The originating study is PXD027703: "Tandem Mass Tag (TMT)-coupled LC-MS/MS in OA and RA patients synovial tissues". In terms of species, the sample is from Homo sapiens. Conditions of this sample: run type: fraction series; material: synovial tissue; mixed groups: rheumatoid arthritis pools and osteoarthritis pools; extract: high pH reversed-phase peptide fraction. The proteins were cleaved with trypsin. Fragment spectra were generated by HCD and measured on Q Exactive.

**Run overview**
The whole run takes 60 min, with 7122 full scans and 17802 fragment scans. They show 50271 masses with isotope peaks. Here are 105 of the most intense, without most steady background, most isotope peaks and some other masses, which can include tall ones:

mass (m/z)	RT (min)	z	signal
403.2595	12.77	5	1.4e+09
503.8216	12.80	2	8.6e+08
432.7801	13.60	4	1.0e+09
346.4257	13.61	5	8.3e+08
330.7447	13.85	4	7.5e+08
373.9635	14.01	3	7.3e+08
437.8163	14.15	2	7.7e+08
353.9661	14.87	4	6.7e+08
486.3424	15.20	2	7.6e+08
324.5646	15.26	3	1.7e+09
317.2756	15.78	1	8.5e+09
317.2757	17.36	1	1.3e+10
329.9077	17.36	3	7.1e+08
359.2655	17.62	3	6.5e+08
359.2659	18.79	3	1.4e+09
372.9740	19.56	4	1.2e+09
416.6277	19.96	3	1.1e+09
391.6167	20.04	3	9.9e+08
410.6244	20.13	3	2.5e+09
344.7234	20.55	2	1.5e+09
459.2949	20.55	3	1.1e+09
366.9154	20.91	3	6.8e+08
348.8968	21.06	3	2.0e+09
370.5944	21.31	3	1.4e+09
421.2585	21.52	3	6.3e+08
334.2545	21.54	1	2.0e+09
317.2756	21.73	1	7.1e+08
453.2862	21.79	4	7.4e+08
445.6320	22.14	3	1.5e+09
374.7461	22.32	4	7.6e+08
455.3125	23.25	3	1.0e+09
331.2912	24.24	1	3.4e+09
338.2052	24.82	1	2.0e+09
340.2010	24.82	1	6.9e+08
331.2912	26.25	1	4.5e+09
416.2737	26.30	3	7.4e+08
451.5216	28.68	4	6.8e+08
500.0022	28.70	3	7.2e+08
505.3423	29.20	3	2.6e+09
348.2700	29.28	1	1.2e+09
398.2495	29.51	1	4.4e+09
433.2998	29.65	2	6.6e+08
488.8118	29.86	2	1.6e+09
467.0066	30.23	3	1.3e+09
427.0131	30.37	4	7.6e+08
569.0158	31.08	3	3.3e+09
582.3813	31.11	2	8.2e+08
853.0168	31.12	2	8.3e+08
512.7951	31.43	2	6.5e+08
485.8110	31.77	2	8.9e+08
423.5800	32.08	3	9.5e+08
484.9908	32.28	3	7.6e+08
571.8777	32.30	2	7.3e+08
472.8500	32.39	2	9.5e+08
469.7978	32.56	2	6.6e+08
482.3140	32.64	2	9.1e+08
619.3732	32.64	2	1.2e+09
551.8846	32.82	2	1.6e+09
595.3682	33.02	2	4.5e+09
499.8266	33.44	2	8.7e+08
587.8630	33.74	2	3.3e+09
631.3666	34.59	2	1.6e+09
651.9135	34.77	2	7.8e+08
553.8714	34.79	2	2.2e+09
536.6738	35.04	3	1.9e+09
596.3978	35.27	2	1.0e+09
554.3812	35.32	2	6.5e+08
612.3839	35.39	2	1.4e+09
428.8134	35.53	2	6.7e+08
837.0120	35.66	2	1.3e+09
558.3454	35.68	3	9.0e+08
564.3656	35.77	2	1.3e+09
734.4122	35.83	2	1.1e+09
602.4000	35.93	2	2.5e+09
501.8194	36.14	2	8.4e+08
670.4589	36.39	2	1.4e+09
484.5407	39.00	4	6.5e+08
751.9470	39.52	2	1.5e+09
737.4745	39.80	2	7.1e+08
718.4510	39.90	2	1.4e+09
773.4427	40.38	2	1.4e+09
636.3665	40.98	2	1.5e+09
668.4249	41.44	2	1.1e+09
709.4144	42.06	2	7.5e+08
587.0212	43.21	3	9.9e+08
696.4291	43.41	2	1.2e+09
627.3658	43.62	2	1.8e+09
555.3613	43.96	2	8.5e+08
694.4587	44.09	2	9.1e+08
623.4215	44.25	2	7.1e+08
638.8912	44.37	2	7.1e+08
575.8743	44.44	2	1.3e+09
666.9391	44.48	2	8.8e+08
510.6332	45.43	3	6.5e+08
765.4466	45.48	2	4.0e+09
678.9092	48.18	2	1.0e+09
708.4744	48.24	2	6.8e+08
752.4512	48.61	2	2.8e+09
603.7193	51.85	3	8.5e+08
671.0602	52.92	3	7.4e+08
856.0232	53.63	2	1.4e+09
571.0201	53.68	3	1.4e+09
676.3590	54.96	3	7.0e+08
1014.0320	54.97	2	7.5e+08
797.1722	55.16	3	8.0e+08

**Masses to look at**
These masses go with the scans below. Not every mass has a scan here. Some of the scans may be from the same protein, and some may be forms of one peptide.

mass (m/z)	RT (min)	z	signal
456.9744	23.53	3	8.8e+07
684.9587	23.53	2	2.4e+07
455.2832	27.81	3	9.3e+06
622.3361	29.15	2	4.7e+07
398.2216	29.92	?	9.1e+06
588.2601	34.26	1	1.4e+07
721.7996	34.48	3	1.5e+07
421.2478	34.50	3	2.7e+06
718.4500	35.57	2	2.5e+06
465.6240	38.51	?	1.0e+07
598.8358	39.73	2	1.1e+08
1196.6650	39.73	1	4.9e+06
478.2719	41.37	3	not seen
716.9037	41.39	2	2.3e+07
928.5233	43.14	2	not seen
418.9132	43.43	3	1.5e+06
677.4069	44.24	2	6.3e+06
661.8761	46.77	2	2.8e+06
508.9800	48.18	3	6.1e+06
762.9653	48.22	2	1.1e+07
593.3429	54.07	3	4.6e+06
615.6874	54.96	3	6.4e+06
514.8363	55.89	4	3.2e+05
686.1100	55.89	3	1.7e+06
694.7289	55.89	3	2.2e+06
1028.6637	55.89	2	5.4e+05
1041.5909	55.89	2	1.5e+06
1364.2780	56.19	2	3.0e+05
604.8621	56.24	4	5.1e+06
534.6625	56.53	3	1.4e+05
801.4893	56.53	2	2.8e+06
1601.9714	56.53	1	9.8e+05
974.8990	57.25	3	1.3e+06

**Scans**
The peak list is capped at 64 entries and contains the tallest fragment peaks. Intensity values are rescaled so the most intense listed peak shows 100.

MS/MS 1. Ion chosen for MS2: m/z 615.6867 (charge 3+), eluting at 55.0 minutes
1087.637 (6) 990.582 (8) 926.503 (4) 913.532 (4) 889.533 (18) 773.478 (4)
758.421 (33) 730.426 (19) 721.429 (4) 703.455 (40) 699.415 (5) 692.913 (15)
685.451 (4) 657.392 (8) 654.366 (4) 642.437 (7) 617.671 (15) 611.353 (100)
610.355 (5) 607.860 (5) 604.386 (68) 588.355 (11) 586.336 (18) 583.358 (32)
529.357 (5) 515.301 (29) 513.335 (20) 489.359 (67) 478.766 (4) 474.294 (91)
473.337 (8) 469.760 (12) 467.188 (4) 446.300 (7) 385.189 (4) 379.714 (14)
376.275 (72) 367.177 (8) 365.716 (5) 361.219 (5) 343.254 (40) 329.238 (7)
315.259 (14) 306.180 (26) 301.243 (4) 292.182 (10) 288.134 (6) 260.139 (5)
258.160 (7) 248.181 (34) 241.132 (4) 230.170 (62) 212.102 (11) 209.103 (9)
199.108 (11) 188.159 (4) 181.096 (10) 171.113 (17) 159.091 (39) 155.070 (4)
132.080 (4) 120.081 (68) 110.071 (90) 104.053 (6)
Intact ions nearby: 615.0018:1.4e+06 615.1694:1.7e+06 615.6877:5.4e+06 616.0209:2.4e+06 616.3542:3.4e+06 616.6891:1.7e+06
Possible sequences:
* (+229.16)-IMHFPTWVDLK(+229.16), confident, 99%
Protein: ATP-dependent RNA helicase DDX1 (DDX1, Q92499)
Explained peaks: y1 (376.28), y2 (489.36), y3 (604.39), y4 (703.46), y5 (889.53), y6 (990.58), y7 (1087.64), b1 (343.25), b2 (474.29), b3 (611.35), b3^2 (306.18), b4 (758.42), b4^2 (379.71), b6^2 (478.77), b6-H2O^2 (469.76), a1 (315.26), a2 (446.30), a3 (583.36), a4 (730.43), int. PT-CO (171.11), int. PT-H2O (181.10), int. PT (199.11), int. TW-CO (260.14), int. TW (288.13), int. PTW-H2O (367.18), int. PTW (385.19), M immonium (104.05), H immonium (110.07), F immonium (120.08), W immonium (159.09), cleaved tag (230.17)

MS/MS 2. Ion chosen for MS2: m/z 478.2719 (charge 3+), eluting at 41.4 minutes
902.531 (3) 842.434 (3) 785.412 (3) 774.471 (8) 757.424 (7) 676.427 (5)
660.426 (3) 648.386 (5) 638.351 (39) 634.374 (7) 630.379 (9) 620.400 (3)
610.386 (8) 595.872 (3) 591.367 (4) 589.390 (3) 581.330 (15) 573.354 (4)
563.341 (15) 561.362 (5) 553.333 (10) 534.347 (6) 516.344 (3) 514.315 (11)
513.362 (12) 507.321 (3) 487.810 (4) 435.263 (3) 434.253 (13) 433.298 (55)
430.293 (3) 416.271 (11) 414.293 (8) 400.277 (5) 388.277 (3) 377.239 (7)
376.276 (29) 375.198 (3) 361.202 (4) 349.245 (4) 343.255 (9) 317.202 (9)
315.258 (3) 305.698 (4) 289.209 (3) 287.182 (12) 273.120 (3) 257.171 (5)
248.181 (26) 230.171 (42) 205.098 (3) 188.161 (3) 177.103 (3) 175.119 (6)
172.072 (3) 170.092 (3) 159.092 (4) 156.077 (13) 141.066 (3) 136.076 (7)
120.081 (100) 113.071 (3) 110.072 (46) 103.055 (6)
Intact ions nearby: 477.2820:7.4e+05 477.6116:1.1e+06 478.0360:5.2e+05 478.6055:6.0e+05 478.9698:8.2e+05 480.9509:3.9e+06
Possible sequences:
* (+229.16)-FGFGFGGTGK(+229.16), confident, 99%
Protein: ATP-dependent RNA helicase DDX1 (DDX1, Q92499)
Explained peaks: y1 (376.28), y2 (433.30), y3 (534.35), y4 (591.37), y5 (648.39), b1 (377.24), b3 (581.33), b4 (638.35), b5 (785.41), b6 (842.43), y2-NH3 (416.27), y4-H2O (573.35), y4-H2O^2 (287.18), y5-H2O (630.38), a1 (349.25), a3 (553.33), a5 (757.42), int. GF-CO (177.10), int. GF (205.10), int. GGTG (273.12), F immonium (120.08), cleaved tag (230.17)

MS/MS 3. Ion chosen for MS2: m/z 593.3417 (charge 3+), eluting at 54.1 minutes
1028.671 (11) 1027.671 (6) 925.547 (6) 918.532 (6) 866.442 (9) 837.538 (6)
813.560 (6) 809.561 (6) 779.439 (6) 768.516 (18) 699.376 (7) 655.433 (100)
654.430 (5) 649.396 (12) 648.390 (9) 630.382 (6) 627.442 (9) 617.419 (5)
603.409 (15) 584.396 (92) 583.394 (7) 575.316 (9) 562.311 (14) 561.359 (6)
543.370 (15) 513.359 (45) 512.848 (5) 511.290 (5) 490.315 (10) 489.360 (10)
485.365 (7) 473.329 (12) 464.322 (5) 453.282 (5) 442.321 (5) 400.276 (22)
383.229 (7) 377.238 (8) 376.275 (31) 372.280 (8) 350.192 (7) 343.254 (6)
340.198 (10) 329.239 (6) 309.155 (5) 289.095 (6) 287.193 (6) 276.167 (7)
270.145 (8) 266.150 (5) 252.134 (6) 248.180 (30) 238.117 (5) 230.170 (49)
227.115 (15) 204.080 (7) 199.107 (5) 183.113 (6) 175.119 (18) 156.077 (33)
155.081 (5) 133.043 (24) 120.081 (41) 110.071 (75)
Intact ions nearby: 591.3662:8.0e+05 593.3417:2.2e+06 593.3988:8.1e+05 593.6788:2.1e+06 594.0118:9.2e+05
Possible sequences:
* (+229.16)-GLIAAIC(+57.02)AGPTALLAH, confident, 99%
Protein: Parkinson disease protein 7 (PARK7, Q99497)
Explained peaks: y1 (156.08), y2 (227.12), y3 (340.20), y4 (453.28), y8 (779.44), b1 (287.19), b2 (400.28), b3 (513.36), b4 (584.40), b5 (655.43), b6 (768.52), a2 (372.28), a3 (485.37), a5 (627.44), int. GP (155.08), int. PT (199.11), int. PTA-H2O (252.13), int. PTA (270.15), int. C(+57.02)AG (289.10), int. PTAL (383.23), H immonium (110.07), C(cam) immonium (133.04), cleaved tag (230.17)

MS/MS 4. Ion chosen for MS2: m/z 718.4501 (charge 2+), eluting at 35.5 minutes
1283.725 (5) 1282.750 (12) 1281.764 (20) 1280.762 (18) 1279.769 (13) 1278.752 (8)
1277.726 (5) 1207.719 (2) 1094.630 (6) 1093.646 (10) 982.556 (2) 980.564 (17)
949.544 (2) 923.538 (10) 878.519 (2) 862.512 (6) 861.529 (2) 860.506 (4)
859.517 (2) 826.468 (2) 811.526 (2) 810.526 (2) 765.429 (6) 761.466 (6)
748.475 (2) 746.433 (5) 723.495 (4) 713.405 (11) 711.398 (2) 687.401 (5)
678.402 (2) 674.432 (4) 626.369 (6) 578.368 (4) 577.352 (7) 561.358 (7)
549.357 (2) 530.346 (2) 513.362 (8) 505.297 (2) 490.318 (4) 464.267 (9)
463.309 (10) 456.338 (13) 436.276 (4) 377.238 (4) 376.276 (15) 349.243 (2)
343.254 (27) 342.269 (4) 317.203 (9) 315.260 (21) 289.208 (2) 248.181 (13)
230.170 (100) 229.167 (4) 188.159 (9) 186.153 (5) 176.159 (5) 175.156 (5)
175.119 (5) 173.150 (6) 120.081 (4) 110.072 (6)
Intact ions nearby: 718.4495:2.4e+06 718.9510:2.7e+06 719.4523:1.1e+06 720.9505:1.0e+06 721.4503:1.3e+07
Possible sequences:
* (+229.16)-ILGPLSYSK(+229.16), confident, 99%
Protein: Lumican (LUM, P51884)
Explained peaks: y1 (376.28), y2 (463.31), y3 (626.37), y4 (713.41), y6 (923.54), y7 (980.56), y8 (1093.65), b1 (343.25), b2 (456.34), b3 (513.36), b5 (723.50), b6 (810.53), a1 (315.26), cleaved tag (230.17)

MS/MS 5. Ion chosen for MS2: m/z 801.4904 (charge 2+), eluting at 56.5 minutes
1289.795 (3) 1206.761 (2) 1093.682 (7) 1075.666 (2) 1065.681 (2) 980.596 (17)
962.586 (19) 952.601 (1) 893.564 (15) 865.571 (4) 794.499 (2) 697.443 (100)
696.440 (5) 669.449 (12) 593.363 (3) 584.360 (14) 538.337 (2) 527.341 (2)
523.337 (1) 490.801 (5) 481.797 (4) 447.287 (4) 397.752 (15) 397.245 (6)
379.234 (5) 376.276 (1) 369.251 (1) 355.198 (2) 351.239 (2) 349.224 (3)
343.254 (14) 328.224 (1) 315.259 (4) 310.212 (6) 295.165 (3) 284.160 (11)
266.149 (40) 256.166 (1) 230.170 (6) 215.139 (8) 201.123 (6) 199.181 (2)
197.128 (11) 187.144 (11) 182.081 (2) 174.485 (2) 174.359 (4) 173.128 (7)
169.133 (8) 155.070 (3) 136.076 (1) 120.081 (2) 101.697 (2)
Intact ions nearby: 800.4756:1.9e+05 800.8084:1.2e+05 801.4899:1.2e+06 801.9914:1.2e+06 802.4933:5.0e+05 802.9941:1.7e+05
Possible sequences:
* (+229.16)-LPSGLPVSLLTLY, confident, 99%
Protein: Lumican (LUM, P51884)
Explained peaks: y1 (182.08), y2 (295.17), b1 (343.25), b3 (527.34), b4 (584.36), b5 (697.44), b6 (794.50), b7 (893.56), b8 (980.60), b9 (1093.68), b10 (1206.76), b8-H2O (962.59), b9-H2O (1075.67), b11-H2O (1289.80), a1 (315.26), a5 (669.45), a7 (865.57), a8 (952.60), a9 (1065.68), int. PV-CO (169.13), int. SL-CO (173.13), int. LT-CO (187.14), int. PV (197.13), int. SL (201.12), int. LT (215.14), int. PVS-H2O (266.15), int. PVS (284.16), int. LPV (310.21), int. LLT (328.22), int. PSGL (355.20), int. LPVS (397.25), Y immonium (136.08), cleaved tag (230.17)

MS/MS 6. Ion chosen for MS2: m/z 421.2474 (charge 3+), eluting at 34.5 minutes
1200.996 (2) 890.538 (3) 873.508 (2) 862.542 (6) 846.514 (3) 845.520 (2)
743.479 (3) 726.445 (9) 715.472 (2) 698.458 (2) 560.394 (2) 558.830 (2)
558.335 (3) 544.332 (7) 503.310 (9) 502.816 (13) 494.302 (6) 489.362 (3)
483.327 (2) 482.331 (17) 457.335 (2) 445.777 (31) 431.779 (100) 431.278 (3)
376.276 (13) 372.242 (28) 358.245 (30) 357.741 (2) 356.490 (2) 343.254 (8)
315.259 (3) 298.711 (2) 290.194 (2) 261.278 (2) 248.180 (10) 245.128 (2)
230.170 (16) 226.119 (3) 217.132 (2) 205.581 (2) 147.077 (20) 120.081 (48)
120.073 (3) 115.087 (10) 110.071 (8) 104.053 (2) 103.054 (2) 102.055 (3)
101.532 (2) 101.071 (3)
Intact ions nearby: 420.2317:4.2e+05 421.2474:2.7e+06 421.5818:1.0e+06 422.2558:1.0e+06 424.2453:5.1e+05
Possible sequences:
* (+229.16)-IRPFFPQQ, confident, 98%
Protein: Fibrinogen beta chain (FGB, P02675)
Explained peaks: y1 (147.08), b1 (343.25), b3^2 (298.71), b4 (743.48), b4^2 (372.24), b5 (890.54), b5^2 (445.78), b6^2 (494.30), b7^2 (558.34), b2-NH3 (482.33), b3-NH3^2 (290.19), b4-NH3 (726.45), b5-NH3 (873.51), a1 (315.26), int. PF-CO (217.13), int. PQ (226.12), int. PF (245.13), Q immonium (101.07), F immonium (120.08), cleaved tag (230.17)

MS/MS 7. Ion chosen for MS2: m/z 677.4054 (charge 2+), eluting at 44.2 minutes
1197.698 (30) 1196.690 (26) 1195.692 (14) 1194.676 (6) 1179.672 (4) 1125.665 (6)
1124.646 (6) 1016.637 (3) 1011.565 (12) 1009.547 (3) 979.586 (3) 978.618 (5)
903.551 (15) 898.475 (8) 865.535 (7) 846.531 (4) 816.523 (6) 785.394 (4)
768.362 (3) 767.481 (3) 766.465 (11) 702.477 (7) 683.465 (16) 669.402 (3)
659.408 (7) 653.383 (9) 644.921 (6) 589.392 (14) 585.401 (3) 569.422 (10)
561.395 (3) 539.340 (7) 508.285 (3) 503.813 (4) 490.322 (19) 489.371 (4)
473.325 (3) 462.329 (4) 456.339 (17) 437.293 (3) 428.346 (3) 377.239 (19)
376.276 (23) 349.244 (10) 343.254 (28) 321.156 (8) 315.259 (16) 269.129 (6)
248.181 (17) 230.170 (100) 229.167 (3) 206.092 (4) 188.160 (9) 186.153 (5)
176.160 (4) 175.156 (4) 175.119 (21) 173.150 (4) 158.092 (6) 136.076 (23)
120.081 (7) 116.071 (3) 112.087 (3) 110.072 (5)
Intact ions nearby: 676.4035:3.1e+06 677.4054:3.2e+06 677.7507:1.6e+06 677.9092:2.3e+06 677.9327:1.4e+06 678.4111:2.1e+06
Possible sequences:
* (+229.16)-LLLNYGLYR, confident, 99%
Protein: Histone deacetylase 1 (HDAC1, Q13547) (or a close relative)
Explained peaks: y1 (175.12), y4 (508.29), y6 (785.39), y7 (898.48), y8 (1011.57), b1 (343.25), b2 (456.34), b3 (569.42), b4 (683.47), b5 (846.53), b6 (903.55), b7 (1016.64), y1-NH3 (158.09), y2-NH3 (321.16), y6-NH3 (768.36), a1 (315.26), a2 (428.35), R-NH3 immonium (112.09), Y immonium (136.08), cleaved tag (230.17)

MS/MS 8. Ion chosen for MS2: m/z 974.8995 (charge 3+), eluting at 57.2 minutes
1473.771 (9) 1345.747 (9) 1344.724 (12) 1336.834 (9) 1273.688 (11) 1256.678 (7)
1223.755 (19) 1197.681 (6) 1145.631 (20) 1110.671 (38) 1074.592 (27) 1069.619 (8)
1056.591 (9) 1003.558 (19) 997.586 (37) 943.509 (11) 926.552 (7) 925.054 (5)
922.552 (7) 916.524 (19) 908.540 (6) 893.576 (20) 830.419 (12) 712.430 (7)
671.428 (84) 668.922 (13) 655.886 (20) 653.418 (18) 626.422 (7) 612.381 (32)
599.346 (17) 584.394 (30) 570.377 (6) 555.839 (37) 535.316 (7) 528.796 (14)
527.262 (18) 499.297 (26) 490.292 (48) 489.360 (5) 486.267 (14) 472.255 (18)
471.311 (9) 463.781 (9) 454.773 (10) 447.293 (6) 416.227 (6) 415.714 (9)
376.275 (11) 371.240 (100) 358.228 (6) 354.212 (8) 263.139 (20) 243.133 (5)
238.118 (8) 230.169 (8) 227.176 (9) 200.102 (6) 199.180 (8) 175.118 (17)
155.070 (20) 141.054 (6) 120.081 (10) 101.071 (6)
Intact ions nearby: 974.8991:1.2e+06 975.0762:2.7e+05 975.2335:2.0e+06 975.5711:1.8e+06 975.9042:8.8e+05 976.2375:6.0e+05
Possible sequences:
* (+229.16)-QLLSPGTALILLEAQAASGFLLDPVR, confident, 99%
Protein: Plectin (PLEC, Q15149)
Explained peaks: y1 (175.12), y3 (371.24), y4 (486.27), y5 (599.35), y6 (712.43), y8 (916.52), y9 (1003.56), y10 (1074.59), y11 (1145.63), y12 (1273.69), y13 (1344.72), y14 (1473.77), b1 (358.23), b2 (471.31), b3 (584.39), b4 (671.43), b7 (926.55), b8 (997.59), b9 (1110.67), b10 (1223.76), b11 (1336.83), y3-NH3 (354.21), y10-H2O (1056.59), y10-H2O^2 (528.80), b4-H2O (653.42), b7-H2O (908.54), int. LL-CO (199.18), int. AQ (200.10), int. LL (227.18), int. LE (243.13), Q immonium (101.07), F immonium (120.08), cleaved tag (230.17)

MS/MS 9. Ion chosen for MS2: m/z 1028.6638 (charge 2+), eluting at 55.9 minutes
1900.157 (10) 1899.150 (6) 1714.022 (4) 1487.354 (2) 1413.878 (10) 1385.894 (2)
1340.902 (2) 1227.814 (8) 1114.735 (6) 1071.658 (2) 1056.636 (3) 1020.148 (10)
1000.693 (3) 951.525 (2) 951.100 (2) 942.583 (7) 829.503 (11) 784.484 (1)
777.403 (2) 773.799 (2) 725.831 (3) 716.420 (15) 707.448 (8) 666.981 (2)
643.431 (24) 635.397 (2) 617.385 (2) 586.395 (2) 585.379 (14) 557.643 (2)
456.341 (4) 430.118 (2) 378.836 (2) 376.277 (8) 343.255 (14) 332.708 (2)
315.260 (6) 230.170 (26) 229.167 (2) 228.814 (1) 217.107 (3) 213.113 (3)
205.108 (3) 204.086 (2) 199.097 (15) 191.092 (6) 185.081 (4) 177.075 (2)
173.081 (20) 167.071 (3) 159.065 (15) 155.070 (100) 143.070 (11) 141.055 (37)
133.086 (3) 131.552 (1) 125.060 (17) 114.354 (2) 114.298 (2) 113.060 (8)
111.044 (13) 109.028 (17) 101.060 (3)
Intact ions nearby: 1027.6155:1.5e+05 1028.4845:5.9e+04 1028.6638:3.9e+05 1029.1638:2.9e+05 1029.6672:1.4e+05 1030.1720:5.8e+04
Possible sequences:
* (+229.16)-LLEMILNK(+229.16)PGLK(+229.16), confident, 99%
Protein: Aldo-keto reductase family 1 member C2 (AKR1C2, P52895)
Explained peaks: y1 (376.28), y4 (643.43), y5 (1000.69), y6 (1114.74), y7 (1227.81), y8 (1340.90), b1 (343.26), b2 (456.34), b3 (585.38), b4 (716.42), b5 (829.50), b6 (942.58), b7 (1056.64), b8 (1413.88), b8^2 (707.45), b10^2 (784.48), a1 (315.26), a8 (1385.89), p-NH3^2 (1020.15), cleaved tag (230.17)

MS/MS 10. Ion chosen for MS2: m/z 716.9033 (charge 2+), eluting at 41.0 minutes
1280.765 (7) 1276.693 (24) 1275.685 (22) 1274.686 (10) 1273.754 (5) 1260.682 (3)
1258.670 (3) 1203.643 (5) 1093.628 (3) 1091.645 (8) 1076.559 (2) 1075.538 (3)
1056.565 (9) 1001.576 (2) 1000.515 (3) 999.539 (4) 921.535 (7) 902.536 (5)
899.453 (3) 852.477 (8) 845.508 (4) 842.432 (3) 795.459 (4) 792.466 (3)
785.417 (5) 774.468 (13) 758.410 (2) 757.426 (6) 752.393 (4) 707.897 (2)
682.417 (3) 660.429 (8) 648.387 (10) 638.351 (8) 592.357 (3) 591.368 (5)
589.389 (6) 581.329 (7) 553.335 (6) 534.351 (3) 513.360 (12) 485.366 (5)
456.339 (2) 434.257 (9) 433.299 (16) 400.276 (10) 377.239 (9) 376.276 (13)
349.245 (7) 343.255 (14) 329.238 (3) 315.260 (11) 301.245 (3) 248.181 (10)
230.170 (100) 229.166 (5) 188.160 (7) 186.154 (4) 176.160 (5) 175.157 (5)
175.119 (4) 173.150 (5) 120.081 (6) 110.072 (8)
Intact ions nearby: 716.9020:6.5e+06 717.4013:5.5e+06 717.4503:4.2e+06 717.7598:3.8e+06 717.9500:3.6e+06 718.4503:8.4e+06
The same neutral mass as scan 2, at another charge and at about the same time. The peaks in common include that scan's b4, b5, b6, y1, y2, y3, y4 and y5.
Possible sequences:
* (+229.16)-FGFGFGGTGK(+229.16), confident, 99%
Protein: ATP-dependent RNA helicase DDX1 (DDX1, Q92499)
Explained peaks: y1 (376.28), y2 (433.30), y3 (534.35), y4 (591.37), y5 (648.39), y6 (795.46), y7 (852.48), y8 (999.54), y9 (1056.57), b1 (377.24), b2 (434.26), b3 (581.33), b4 (638.35), b5 (785.42), b6 (842.43), b7 (899.45), b8 (1000.52), a1 (349.25), a3 (553.34), a5 (757.43), p-H2O^2 (707.90), F immonium (120.08), cleaved tag (230.17)

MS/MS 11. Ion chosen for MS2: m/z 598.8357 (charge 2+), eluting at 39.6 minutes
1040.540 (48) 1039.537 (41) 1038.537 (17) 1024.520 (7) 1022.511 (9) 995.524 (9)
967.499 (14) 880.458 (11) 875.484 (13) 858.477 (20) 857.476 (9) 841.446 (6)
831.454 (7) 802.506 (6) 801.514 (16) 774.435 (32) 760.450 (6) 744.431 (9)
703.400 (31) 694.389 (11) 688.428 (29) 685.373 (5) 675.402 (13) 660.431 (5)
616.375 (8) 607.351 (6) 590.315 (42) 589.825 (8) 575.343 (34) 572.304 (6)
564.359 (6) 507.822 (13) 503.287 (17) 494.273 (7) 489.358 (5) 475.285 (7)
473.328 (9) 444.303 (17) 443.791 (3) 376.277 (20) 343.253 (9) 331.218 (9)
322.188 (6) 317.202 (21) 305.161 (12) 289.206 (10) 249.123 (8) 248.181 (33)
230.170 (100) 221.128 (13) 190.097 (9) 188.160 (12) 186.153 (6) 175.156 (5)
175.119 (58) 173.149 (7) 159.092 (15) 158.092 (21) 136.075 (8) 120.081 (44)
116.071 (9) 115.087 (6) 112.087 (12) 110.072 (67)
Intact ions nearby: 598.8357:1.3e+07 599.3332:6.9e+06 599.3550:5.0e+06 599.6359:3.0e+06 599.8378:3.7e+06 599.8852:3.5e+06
Possible sequences:
* (+229.16)-SWSLATFR, confident, 99%
Protein: Plectin (PLEC, Q15149)
Explained peaks: y1 (175.12), y2 (322.19), y4 (494.27), y5 (607.35), y6 (694.39), b1 (317.20), b2 (503.29), b3 (590.32), b4 (703.40), b5 (774.44), b6 (875.48), y1-NH3 (158.09), y2-NH3 (305.16), b3-H2O (572.30), b6-H2O (857.48), a1 (289.21), a2 (475.29), a4 (675.40), p-H2O^2 (589.83), R-NH3 immonium (112.09), F immonium (120.08), W immonium (159.09), cleaved tag (230.17)
Likely co-fragmented peptide: (+229.16)-TLMILHNQITGIGR, 3+, precursor 599.35. Ions: b2 (444.30), b3 (575.34), y6 (616.38), b4 (688.43), b5 (801.51), y8 (858.48)

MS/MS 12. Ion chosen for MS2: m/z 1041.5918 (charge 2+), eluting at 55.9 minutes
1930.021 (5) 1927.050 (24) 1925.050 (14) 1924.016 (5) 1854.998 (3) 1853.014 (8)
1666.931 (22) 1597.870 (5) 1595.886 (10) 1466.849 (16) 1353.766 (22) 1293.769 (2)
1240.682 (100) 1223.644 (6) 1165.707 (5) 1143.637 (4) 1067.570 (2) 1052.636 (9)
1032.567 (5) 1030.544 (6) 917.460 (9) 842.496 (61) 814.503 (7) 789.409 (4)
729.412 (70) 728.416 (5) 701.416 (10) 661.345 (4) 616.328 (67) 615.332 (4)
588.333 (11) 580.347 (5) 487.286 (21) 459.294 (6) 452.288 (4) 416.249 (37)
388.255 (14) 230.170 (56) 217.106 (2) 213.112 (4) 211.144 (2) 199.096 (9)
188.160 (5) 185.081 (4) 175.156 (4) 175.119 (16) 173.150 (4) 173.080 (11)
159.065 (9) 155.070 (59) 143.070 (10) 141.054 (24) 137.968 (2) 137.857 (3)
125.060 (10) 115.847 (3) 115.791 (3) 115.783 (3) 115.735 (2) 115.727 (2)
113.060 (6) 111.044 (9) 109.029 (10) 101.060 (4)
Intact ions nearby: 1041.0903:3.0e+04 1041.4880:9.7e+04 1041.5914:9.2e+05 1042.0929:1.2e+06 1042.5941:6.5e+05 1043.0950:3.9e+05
Possible sequences:
* (+229.16)-WAELLPLLQQC(+57.02)QVVR, confident, 99%
Protein: Ribonuclease inhibitor (RNH1, P13489)
Explained peaks: y1 (175.12), y5 (661.35), y6 (789.41), y7 (917.46), y8 (1030.54), y9 (1143.64), y10 (1240.68), y11 (1353.77), y12 (1466.85), y13 (1595.89), y14 (1666.93), b1 (416.25), b2 (487.29), b3 (616.33), b4 (729.41), b5 (842.50), b7 (1052.64), b8 (1165.71), b9 (1293.77), a1 (388.26), a2 (459.29), a3 (588.33), a4 (701.42), a5 (814.50), int. LP (211.14), int. PLLQ (452.29), int. PLLQQ (580.35), cleaved tag (230.17)

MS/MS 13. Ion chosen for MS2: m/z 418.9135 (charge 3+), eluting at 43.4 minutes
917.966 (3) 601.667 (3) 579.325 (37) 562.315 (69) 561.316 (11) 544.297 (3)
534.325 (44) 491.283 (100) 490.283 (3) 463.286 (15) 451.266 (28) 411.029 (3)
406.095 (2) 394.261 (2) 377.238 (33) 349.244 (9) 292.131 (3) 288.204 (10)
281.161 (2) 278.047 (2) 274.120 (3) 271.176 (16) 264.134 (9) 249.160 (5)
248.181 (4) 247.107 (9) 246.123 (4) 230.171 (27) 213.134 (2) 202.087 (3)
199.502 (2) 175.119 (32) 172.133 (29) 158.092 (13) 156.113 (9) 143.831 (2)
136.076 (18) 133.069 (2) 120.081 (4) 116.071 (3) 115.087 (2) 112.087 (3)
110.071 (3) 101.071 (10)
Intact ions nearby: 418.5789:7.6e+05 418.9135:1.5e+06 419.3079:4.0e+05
Possible sequences:
* (+229.16)-FNALQYLR with an M+1 precursor, confident, 99%
Protein: Lumican (LUM, P51884)
Explained peaks: y1 (175.12), y2 (288.20), y3 (451.27), y4 (579.33), b1 (377.24), b2 (491.28), b3 (562.32), y1-NH3 (158.09), y2-NH3 (271.18), y4-H2O (561.32), a1 (349.24), a2 (463.29), a3 (534.33), int. QY-CO (264.13), int. QY (292.13), Q immonium (101.07), R-NH3 immonium (112.09), F immonium (120.08), Y immonium (136.08), cleaved tag (230.17)

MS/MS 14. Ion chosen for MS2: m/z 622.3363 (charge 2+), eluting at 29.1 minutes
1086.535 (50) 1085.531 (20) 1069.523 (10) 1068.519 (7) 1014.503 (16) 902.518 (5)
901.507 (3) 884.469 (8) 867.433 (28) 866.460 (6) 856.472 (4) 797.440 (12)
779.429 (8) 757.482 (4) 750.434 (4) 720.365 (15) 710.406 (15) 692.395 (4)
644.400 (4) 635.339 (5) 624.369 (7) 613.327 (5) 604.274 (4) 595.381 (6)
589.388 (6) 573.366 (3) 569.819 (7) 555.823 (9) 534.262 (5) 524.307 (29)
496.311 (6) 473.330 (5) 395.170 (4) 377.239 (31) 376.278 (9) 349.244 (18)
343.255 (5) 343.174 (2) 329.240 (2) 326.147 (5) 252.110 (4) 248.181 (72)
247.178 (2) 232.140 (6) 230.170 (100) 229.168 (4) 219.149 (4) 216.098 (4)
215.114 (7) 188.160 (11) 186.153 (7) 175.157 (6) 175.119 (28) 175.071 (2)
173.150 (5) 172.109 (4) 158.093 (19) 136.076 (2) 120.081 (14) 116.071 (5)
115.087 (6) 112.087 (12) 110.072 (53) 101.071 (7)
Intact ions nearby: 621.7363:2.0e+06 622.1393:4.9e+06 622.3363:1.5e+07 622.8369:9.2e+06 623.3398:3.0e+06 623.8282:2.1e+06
Possible sequences:
* (+229.16)-FFVSSSQGR, confident, 99%
Protein: Basigin (BSG, P35613)
Explained peaks: y1 (175.12), y2 (232.14), y5 (534.26), y7 (720.37), y8 (867.43), b1 (377.24), b2 (524.31), b4 (710.41), b5 (797.44), b6 (884.47), y1-NH3 (158.09), y2-NH3 (215.11), y3-NH3 (343.17), y6-NH3 (604.27), b4-H2O (692.40), b5-H2O (779.43), b6-H2O (866.46), a1 (349.24), a2 (496.31), a3 (595.38), a6 (856.47), p-H2O^2 (613.33), Q immonium (101.07), R-NH3 immonium (112.09), F immonium (120.08), cleaved tag (230.17)

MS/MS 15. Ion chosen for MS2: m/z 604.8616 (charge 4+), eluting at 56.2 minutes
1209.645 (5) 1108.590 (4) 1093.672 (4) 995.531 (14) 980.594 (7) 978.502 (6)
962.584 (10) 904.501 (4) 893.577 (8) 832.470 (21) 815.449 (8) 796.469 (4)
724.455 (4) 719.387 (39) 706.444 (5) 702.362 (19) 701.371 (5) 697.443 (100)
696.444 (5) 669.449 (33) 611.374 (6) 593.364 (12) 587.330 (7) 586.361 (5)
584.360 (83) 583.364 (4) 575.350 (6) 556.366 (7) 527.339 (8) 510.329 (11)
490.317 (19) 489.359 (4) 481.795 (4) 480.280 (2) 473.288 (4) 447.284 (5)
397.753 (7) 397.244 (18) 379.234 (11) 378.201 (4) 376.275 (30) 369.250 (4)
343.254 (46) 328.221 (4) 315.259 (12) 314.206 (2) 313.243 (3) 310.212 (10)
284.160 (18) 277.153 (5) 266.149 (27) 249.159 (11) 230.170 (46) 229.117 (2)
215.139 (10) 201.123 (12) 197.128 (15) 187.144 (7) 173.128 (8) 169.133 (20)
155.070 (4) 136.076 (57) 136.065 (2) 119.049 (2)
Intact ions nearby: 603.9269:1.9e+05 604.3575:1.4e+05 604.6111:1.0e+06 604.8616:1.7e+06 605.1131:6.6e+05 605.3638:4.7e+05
Possible sequences:
* (+229.16)-LPSGLPVSLLTLYLDNNK(+229.16) with an M+1 precursor, confident, 99%
Protein: Lumican (LUM, P51884)
Explained peaks: y1 (376.28), y2 (490.32), y4 (719.39), y5 (832.47), y6 (995.53), b1 (343.25), b3 (527.34), b4 (584.36), b5 (697.44), b8 (980.59), b9 (1093.67), y2-NH3 (473.29), y3-NH3 (587.33), y4-H2O (701.37), y4-NH3 (702.36), y5-NH3 (815.45), y6-NH3 (978.50), b8-H2O (962.58), a1 (315.26), a4 (556.37), a5 (669.45), int. PV-CO (169.13), int. SL-CO (173.13), int. LT-CO (187.14), int. PV (197.13), int. SL (201.12), int. LT (215.14), int. LD (229.12), int. LY-CO (249.16), int. PVS-H2O (266.15), int. LY (277.15), int. PVS (284.16), int. LPV (310.21), int. SLL (314.21), int. LLT (328.22), int. TLY (378.20), int. LPVS (397.24), int. PVSLL (510.33), int. PVSLLT (611.37), Y immonium (136.08), cleaved tag (230.17)

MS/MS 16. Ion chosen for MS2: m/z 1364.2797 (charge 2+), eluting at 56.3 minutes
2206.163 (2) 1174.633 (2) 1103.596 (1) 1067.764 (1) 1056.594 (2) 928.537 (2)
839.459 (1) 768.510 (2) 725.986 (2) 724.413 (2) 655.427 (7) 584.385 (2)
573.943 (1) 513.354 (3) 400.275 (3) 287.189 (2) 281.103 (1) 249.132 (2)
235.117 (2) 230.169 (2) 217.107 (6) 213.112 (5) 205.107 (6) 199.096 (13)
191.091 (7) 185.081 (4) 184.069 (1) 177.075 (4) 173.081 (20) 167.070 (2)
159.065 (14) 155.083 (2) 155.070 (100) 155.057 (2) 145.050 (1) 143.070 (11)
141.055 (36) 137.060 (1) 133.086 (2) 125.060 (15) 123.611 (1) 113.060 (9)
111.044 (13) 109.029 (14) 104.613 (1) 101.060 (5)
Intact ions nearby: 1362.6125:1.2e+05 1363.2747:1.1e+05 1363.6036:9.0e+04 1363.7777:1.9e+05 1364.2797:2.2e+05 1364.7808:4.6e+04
Possible sequences:
* (+229.16)-GLIAAIC(+57.02)AGPTALLAHEIGFGSK(+229.16) with an M+2 precursor, fairly confident, 90%
Protein: Parkinson disease protein 7 (PARK7, Q99497)
Explained peaks: y5 (724.41), y8 (1103.60), y9 (1174.63), b1 (287.19), b2 (400.28), b3 (513.35), b4 (584.39), b5 (655.43), b6 (768.51), b7 (928.54), b9 (1056.59), cleaved tag (230.17)

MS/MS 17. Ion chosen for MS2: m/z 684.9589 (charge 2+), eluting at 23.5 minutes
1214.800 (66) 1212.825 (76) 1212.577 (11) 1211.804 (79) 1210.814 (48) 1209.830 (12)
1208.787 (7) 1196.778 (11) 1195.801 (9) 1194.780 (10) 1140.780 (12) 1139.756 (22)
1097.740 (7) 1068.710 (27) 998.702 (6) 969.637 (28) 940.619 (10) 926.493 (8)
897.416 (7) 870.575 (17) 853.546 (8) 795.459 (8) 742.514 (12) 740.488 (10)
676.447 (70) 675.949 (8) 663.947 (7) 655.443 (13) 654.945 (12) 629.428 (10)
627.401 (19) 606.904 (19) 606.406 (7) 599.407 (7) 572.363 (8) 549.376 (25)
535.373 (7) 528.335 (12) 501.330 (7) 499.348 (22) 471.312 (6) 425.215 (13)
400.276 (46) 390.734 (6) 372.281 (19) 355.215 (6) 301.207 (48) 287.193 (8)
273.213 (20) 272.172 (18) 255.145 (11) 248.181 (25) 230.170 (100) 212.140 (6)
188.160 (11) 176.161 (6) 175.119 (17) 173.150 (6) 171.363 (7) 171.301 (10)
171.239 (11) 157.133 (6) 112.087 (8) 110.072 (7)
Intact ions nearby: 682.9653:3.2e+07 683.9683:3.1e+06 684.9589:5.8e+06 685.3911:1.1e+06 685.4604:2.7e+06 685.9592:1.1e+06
Possible sequences:
* (+229.16)-AVVQLK(+229.16)PR, confident, 99%
Protein: Plectin (PLEC, Q15149)
Explained peaks: y1 (175.12), y2 (272.17), y3 (629.43), y4 (742.51), y5 (870.58), y6 (969.64), y7 (1068.71), b1 (301.21), b2 (400.28), b3 (499.35), b4 (627.40), b5 (740.49), b6 (1097.74), b6^2 (549.38), y2-NH3 (255.15), y5-NH3 (853.55), a1 (273.21), a2 (372.28), a4 (599.41), p-H2O^2 (675.95), p-NH3^2 (676.45), R-NH3 immonium (112.09), cleaved tag (230.17)

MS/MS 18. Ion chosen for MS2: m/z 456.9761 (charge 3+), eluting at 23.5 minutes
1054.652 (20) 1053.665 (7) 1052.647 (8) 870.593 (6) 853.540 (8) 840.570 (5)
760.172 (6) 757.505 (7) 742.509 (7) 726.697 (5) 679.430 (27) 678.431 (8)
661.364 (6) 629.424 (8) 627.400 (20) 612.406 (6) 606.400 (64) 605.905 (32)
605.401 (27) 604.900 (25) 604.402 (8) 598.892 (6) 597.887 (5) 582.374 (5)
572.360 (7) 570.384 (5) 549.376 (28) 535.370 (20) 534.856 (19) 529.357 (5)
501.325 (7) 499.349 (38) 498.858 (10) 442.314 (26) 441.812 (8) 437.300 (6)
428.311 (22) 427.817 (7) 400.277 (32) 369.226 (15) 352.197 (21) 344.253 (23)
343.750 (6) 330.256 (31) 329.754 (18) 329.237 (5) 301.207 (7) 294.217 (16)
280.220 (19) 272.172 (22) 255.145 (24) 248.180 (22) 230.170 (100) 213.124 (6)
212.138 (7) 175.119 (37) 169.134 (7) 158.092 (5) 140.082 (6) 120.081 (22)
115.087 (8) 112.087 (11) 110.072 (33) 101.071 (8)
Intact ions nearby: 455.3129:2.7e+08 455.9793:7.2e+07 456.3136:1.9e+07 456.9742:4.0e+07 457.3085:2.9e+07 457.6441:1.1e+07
The same neutral mass as scan 17, at another charge and at about the same time. Shared peaks include scan 17's b2, b3, b4, b6^2, y1, y2, y3 and y4.
Possible sequences:
* (+229.16)-AVVQLK(+229.16)PR, confident, 99%
Protein: Plectin (PLEC, Q15149)
Explained peaks: y1 (175.12), y2 (272.17), y3 (629.42), y4 (742.51), y7^2 (534.86), b1 (301.21), b2 (400.28), b3 (499.35), b4 (627.40), b6^2 (549.38), y1-NH3 (158.09), y2-NH3 (255.15), y3-NH3 (612.41), y5-NH3 (853.54), Q immonium (101.07), R-NH3 immonium (112.09), cleaved tag (230.17)

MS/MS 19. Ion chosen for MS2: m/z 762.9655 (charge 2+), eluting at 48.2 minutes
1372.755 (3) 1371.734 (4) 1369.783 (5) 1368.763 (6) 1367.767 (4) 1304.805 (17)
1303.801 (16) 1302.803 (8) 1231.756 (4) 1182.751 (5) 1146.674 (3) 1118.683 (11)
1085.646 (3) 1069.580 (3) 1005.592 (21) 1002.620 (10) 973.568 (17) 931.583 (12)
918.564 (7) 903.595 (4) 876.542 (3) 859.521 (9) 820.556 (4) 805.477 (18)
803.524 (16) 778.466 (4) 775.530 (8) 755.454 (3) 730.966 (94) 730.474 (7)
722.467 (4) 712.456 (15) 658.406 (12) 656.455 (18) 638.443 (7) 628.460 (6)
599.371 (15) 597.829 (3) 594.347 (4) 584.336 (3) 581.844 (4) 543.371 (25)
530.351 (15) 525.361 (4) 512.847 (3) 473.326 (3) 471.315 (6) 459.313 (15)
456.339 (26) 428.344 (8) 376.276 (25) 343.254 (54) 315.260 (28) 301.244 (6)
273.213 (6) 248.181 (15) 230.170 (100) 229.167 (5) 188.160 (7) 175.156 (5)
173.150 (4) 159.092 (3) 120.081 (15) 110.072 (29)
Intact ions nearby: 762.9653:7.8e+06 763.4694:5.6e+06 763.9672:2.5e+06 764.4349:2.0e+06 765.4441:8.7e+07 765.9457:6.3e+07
Possible sequences:
* (+229.16)-LISLFQAM(+15.99)K(+229.16), confident, 99%
Protein: Plectin (PLEC, Q15149)
Explained peaks: y1 (376.28), y3 (594.35), b1 (343.25), b2 (456.34), b3 (543.37), b4 (656.46), b5 (803.52), b6 (931.58), b7 (1002.62), y2-CH4SO (459.31), y3-CH4SO (530.35), y4-CH4SO (658.41), y5-CH4SO (805.48), y6-CH4SO (918.56), y7-CH4SO (1005.59), y8-CH4SO (1118.68), b3-H2O (525.36), b4-H2O (638.44), a1 (315.26), a2 (428.34), a4 (628.46), a5 (775.53), p-CH4SO^2 (730.97), F immonium (120.08), cleaved tag (230.17)

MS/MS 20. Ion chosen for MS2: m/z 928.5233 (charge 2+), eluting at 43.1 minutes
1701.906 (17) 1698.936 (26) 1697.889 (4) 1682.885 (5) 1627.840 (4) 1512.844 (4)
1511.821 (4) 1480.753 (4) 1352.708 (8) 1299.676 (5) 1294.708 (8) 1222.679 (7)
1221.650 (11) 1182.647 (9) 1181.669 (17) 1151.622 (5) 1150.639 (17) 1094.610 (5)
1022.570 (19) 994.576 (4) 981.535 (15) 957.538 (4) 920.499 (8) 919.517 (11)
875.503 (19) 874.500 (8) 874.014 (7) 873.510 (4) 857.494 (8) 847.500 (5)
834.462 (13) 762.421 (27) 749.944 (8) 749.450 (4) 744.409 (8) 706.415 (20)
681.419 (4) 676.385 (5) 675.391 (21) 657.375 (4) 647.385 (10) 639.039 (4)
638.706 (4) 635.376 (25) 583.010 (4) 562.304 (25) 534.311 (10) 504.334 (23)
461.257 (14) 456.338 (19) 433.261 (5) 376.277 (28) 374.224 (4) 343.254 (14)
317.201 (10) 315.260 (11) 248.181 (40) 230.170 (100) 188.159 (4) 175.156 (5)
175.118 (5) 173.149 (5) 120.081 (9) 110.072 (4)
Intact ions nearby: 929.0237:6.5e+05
Possible sequences:
* (+229.16)-SGSTISLFQAMQK(+229.16), confident, 99%
Protein: Plectin (PLEC, Q15149)
Explained peaks: y1 (376.28), y2 (504.33), y3 (635.38), y4 (706.42), y5 (834.46), y6 (981.54), y7 (1094.61), y8 (1181.67), b1 (317.20), b2 (374.22), b3 (461.26), b4 (562.30), b5 (675.39), b6 (762.42), b7 (875.50), b8 (1022.57), b9 (1150.64), b10 (1221.65), b11 (1352.71), b12 (1480.75), b5-H2O (657.38), b6-H2O (744.41), b7-H2O (857.49), a3 (433.26), a4 (534.31), a8 (994.58), p-H2O^2 (919.52), F immonium (120.08), cleaved tag (230.17)

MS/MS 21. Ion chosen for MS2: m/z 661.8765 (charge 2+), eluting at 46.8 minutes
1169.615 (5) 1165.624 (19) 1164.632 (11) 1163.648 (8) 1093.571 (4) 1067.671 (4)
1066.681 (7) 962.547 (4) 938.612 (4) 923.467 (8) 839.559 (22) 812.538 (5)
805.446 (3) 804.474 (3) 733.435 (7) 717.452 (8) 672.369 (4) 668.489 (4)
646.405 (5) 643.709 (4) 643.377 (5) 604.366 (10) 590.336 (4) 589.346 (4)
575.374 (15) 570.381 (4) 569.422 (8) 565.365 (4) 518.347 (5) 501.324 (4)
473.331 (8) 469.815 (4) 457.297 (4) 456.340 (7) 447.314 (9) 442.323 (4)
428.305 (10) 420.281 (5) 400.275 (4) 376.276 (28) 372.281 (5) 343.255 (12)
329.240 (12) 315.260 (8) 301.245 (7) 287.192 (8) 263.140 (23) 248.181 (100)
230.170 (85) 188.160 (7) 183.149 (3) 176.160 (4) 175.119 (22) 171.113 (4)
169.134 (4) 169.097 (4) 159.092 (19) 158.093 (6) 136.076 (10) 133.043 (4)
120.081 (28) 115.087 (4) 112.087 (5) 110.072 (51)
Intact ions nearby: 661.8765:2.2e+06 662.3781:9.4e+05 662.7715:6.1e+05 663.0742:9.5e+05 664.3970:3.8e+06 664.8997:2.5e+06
Possible sequences:
* (+229.16)-GIGFLTSGWR, confident, 99%
Protein: Large ribosomal subunit protein mL41 (MRPL41, Q8IXM3)
Explained peaks: y1 (175.12), y8 (923.47), b1 (287.19), b2 (400.28), b3 (457.30), b4 (604.37), b5 (717.45), b8 (962.55), y1-NH3 (158.09), a2 (372.28), R-NH3 immonium (112.09), F immonium (120.08), W immonium (159.09), cleaved tag (230.17)

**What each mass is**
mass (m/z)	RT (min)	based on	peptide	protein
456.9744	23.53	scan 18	(+229.16)-AVVQLK(+229.16)PR	PLEC
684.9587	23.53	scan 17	(+229.16)-AVVQLK(+229.16)PR	PLEC
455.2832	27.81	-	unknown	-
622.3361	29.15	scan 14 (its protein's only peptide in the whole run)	(+229.16)-FFVSSSQGR	BSG (rests on one peptide)
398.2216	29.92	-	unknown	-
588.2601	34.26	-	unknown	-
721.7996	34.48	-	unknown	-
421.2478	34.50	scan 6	(+229.16)-IRPFFPQQ	FGB
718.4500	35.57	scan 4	(+229.16)-ILGPLSYSK(+229.16)	LUM
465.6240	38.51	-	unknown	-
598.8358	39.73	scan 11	(+229.16)-SWSLATFR	PLEC
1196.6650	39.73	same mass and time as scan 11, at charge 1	(+229.16)-SWSLATFR	PLEC
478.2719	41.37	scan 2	(+229.16)-FGFGFGGTGK(+229.16)	DDX1
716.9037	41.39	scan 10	(+229.16)-FGFGFGGTGK(+229.16)	DDX1
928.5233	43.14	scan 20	(+229.16)-SGSTISLFQAMQK(+229.16)	PLEC
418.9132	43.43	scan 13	(+229.16)-FNALQYLR with an M+1 precursor	LUM
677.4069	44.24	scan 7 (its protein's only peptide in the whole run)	(+229.16)-LLLNYGLYR	HDAC1 (or a close relative) (rests on one peptide)
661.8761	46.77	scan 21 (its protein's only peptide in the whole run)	(+229.16)-GIGFLTSGWR	MRPL41 (rests on one peptide)
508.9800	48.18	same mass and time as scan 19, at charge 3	(+229.16)-LISLFQAM(+15.99)K(+229.16)	PLEC
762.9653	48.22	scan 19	(+229.16)-LISLFQAM(+15.99)K(+229.16)	PLEC
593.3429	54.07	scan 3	(+229.16)-GLIAAIC(+57.02)AGPTALLAH	PARK7
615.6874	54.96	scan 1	(+229.16)-IMHFPTWVDLK(+229.16)	DDX1
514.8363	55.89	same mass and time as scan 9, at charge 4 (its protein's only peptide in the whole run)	(+229.16)-LLEMILNK(+229.16)PGLK(+229.16)	AKR1C2 (rests on one peptide)
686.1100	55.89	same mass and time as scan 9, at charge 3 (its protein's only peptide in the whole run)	(+229.16)-LLEMILNK(+229.16)PGLK(+229.16)	AKR1C2 (rests on one peptide)
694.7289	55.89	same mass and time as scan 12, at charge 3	(+229.16)-WAELLPLLQQC(+57.02)QVVR	RNH1
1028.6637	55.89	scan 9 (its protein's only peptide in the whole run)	(+229.16)-LLEMILNK(+229.16)PGLK(+229.16)	AKR1C2 (rests on one peptide)
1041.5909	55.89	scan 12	(+229.16)-WAELLPLLQQC(+57.02)QVVR	RNH1
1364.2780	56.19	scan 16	(+229.16)-GLIAAIC(+57.02)AGPTALLAHEIGFGSK(+229.16) with an M+2 precursor	PARK7
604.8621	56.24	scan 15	(+229.16)-LPSGLPVSLLTLYLDNNK(+229.16) with an M+1 precursor	LUM
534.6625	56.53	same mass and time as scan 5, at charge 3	(+229.16)-LPSGLPVSLLTLY	LUM
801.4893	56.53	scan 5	(+229.16)-LPSGLPVSLLTLY	LUM
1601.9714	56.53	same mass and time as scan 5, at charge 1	(+229.16)-LPSGLPVSLLTLY	LUM
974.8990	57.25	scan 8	(+229.16)-QLLSPGTALILLEAQAASGFLLDPVR	PLEC

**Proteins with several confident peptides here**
- Scans 1, 2 and 10: 2 peptides of ATP-dependent RNA helicase DDX1 (DDX1, Q92499). These scans cover residues 163-172 and 422-432 of its 740 residues.
- Scans 3 and 16: 2 peptides of Parkinson disease protein 7 (PARK7, Q99497). These scans cover residues 100-122 of its 189 residues.
- Scans 4, 5, 13 and 15: 4 peptides of Lumican (LUM, P51884). These scans cover residues 199-216, 228-235 and 297-305 of its 338 residues.
- Scans 8, 11, 17, 18, 19 and 20: 5 peptides of Plectin (PLEC, Q15149). These scans cover residues 927-934, 1045-1052, 2856-2881, 3578-3590 and 4159-4167 of its 4684 residues.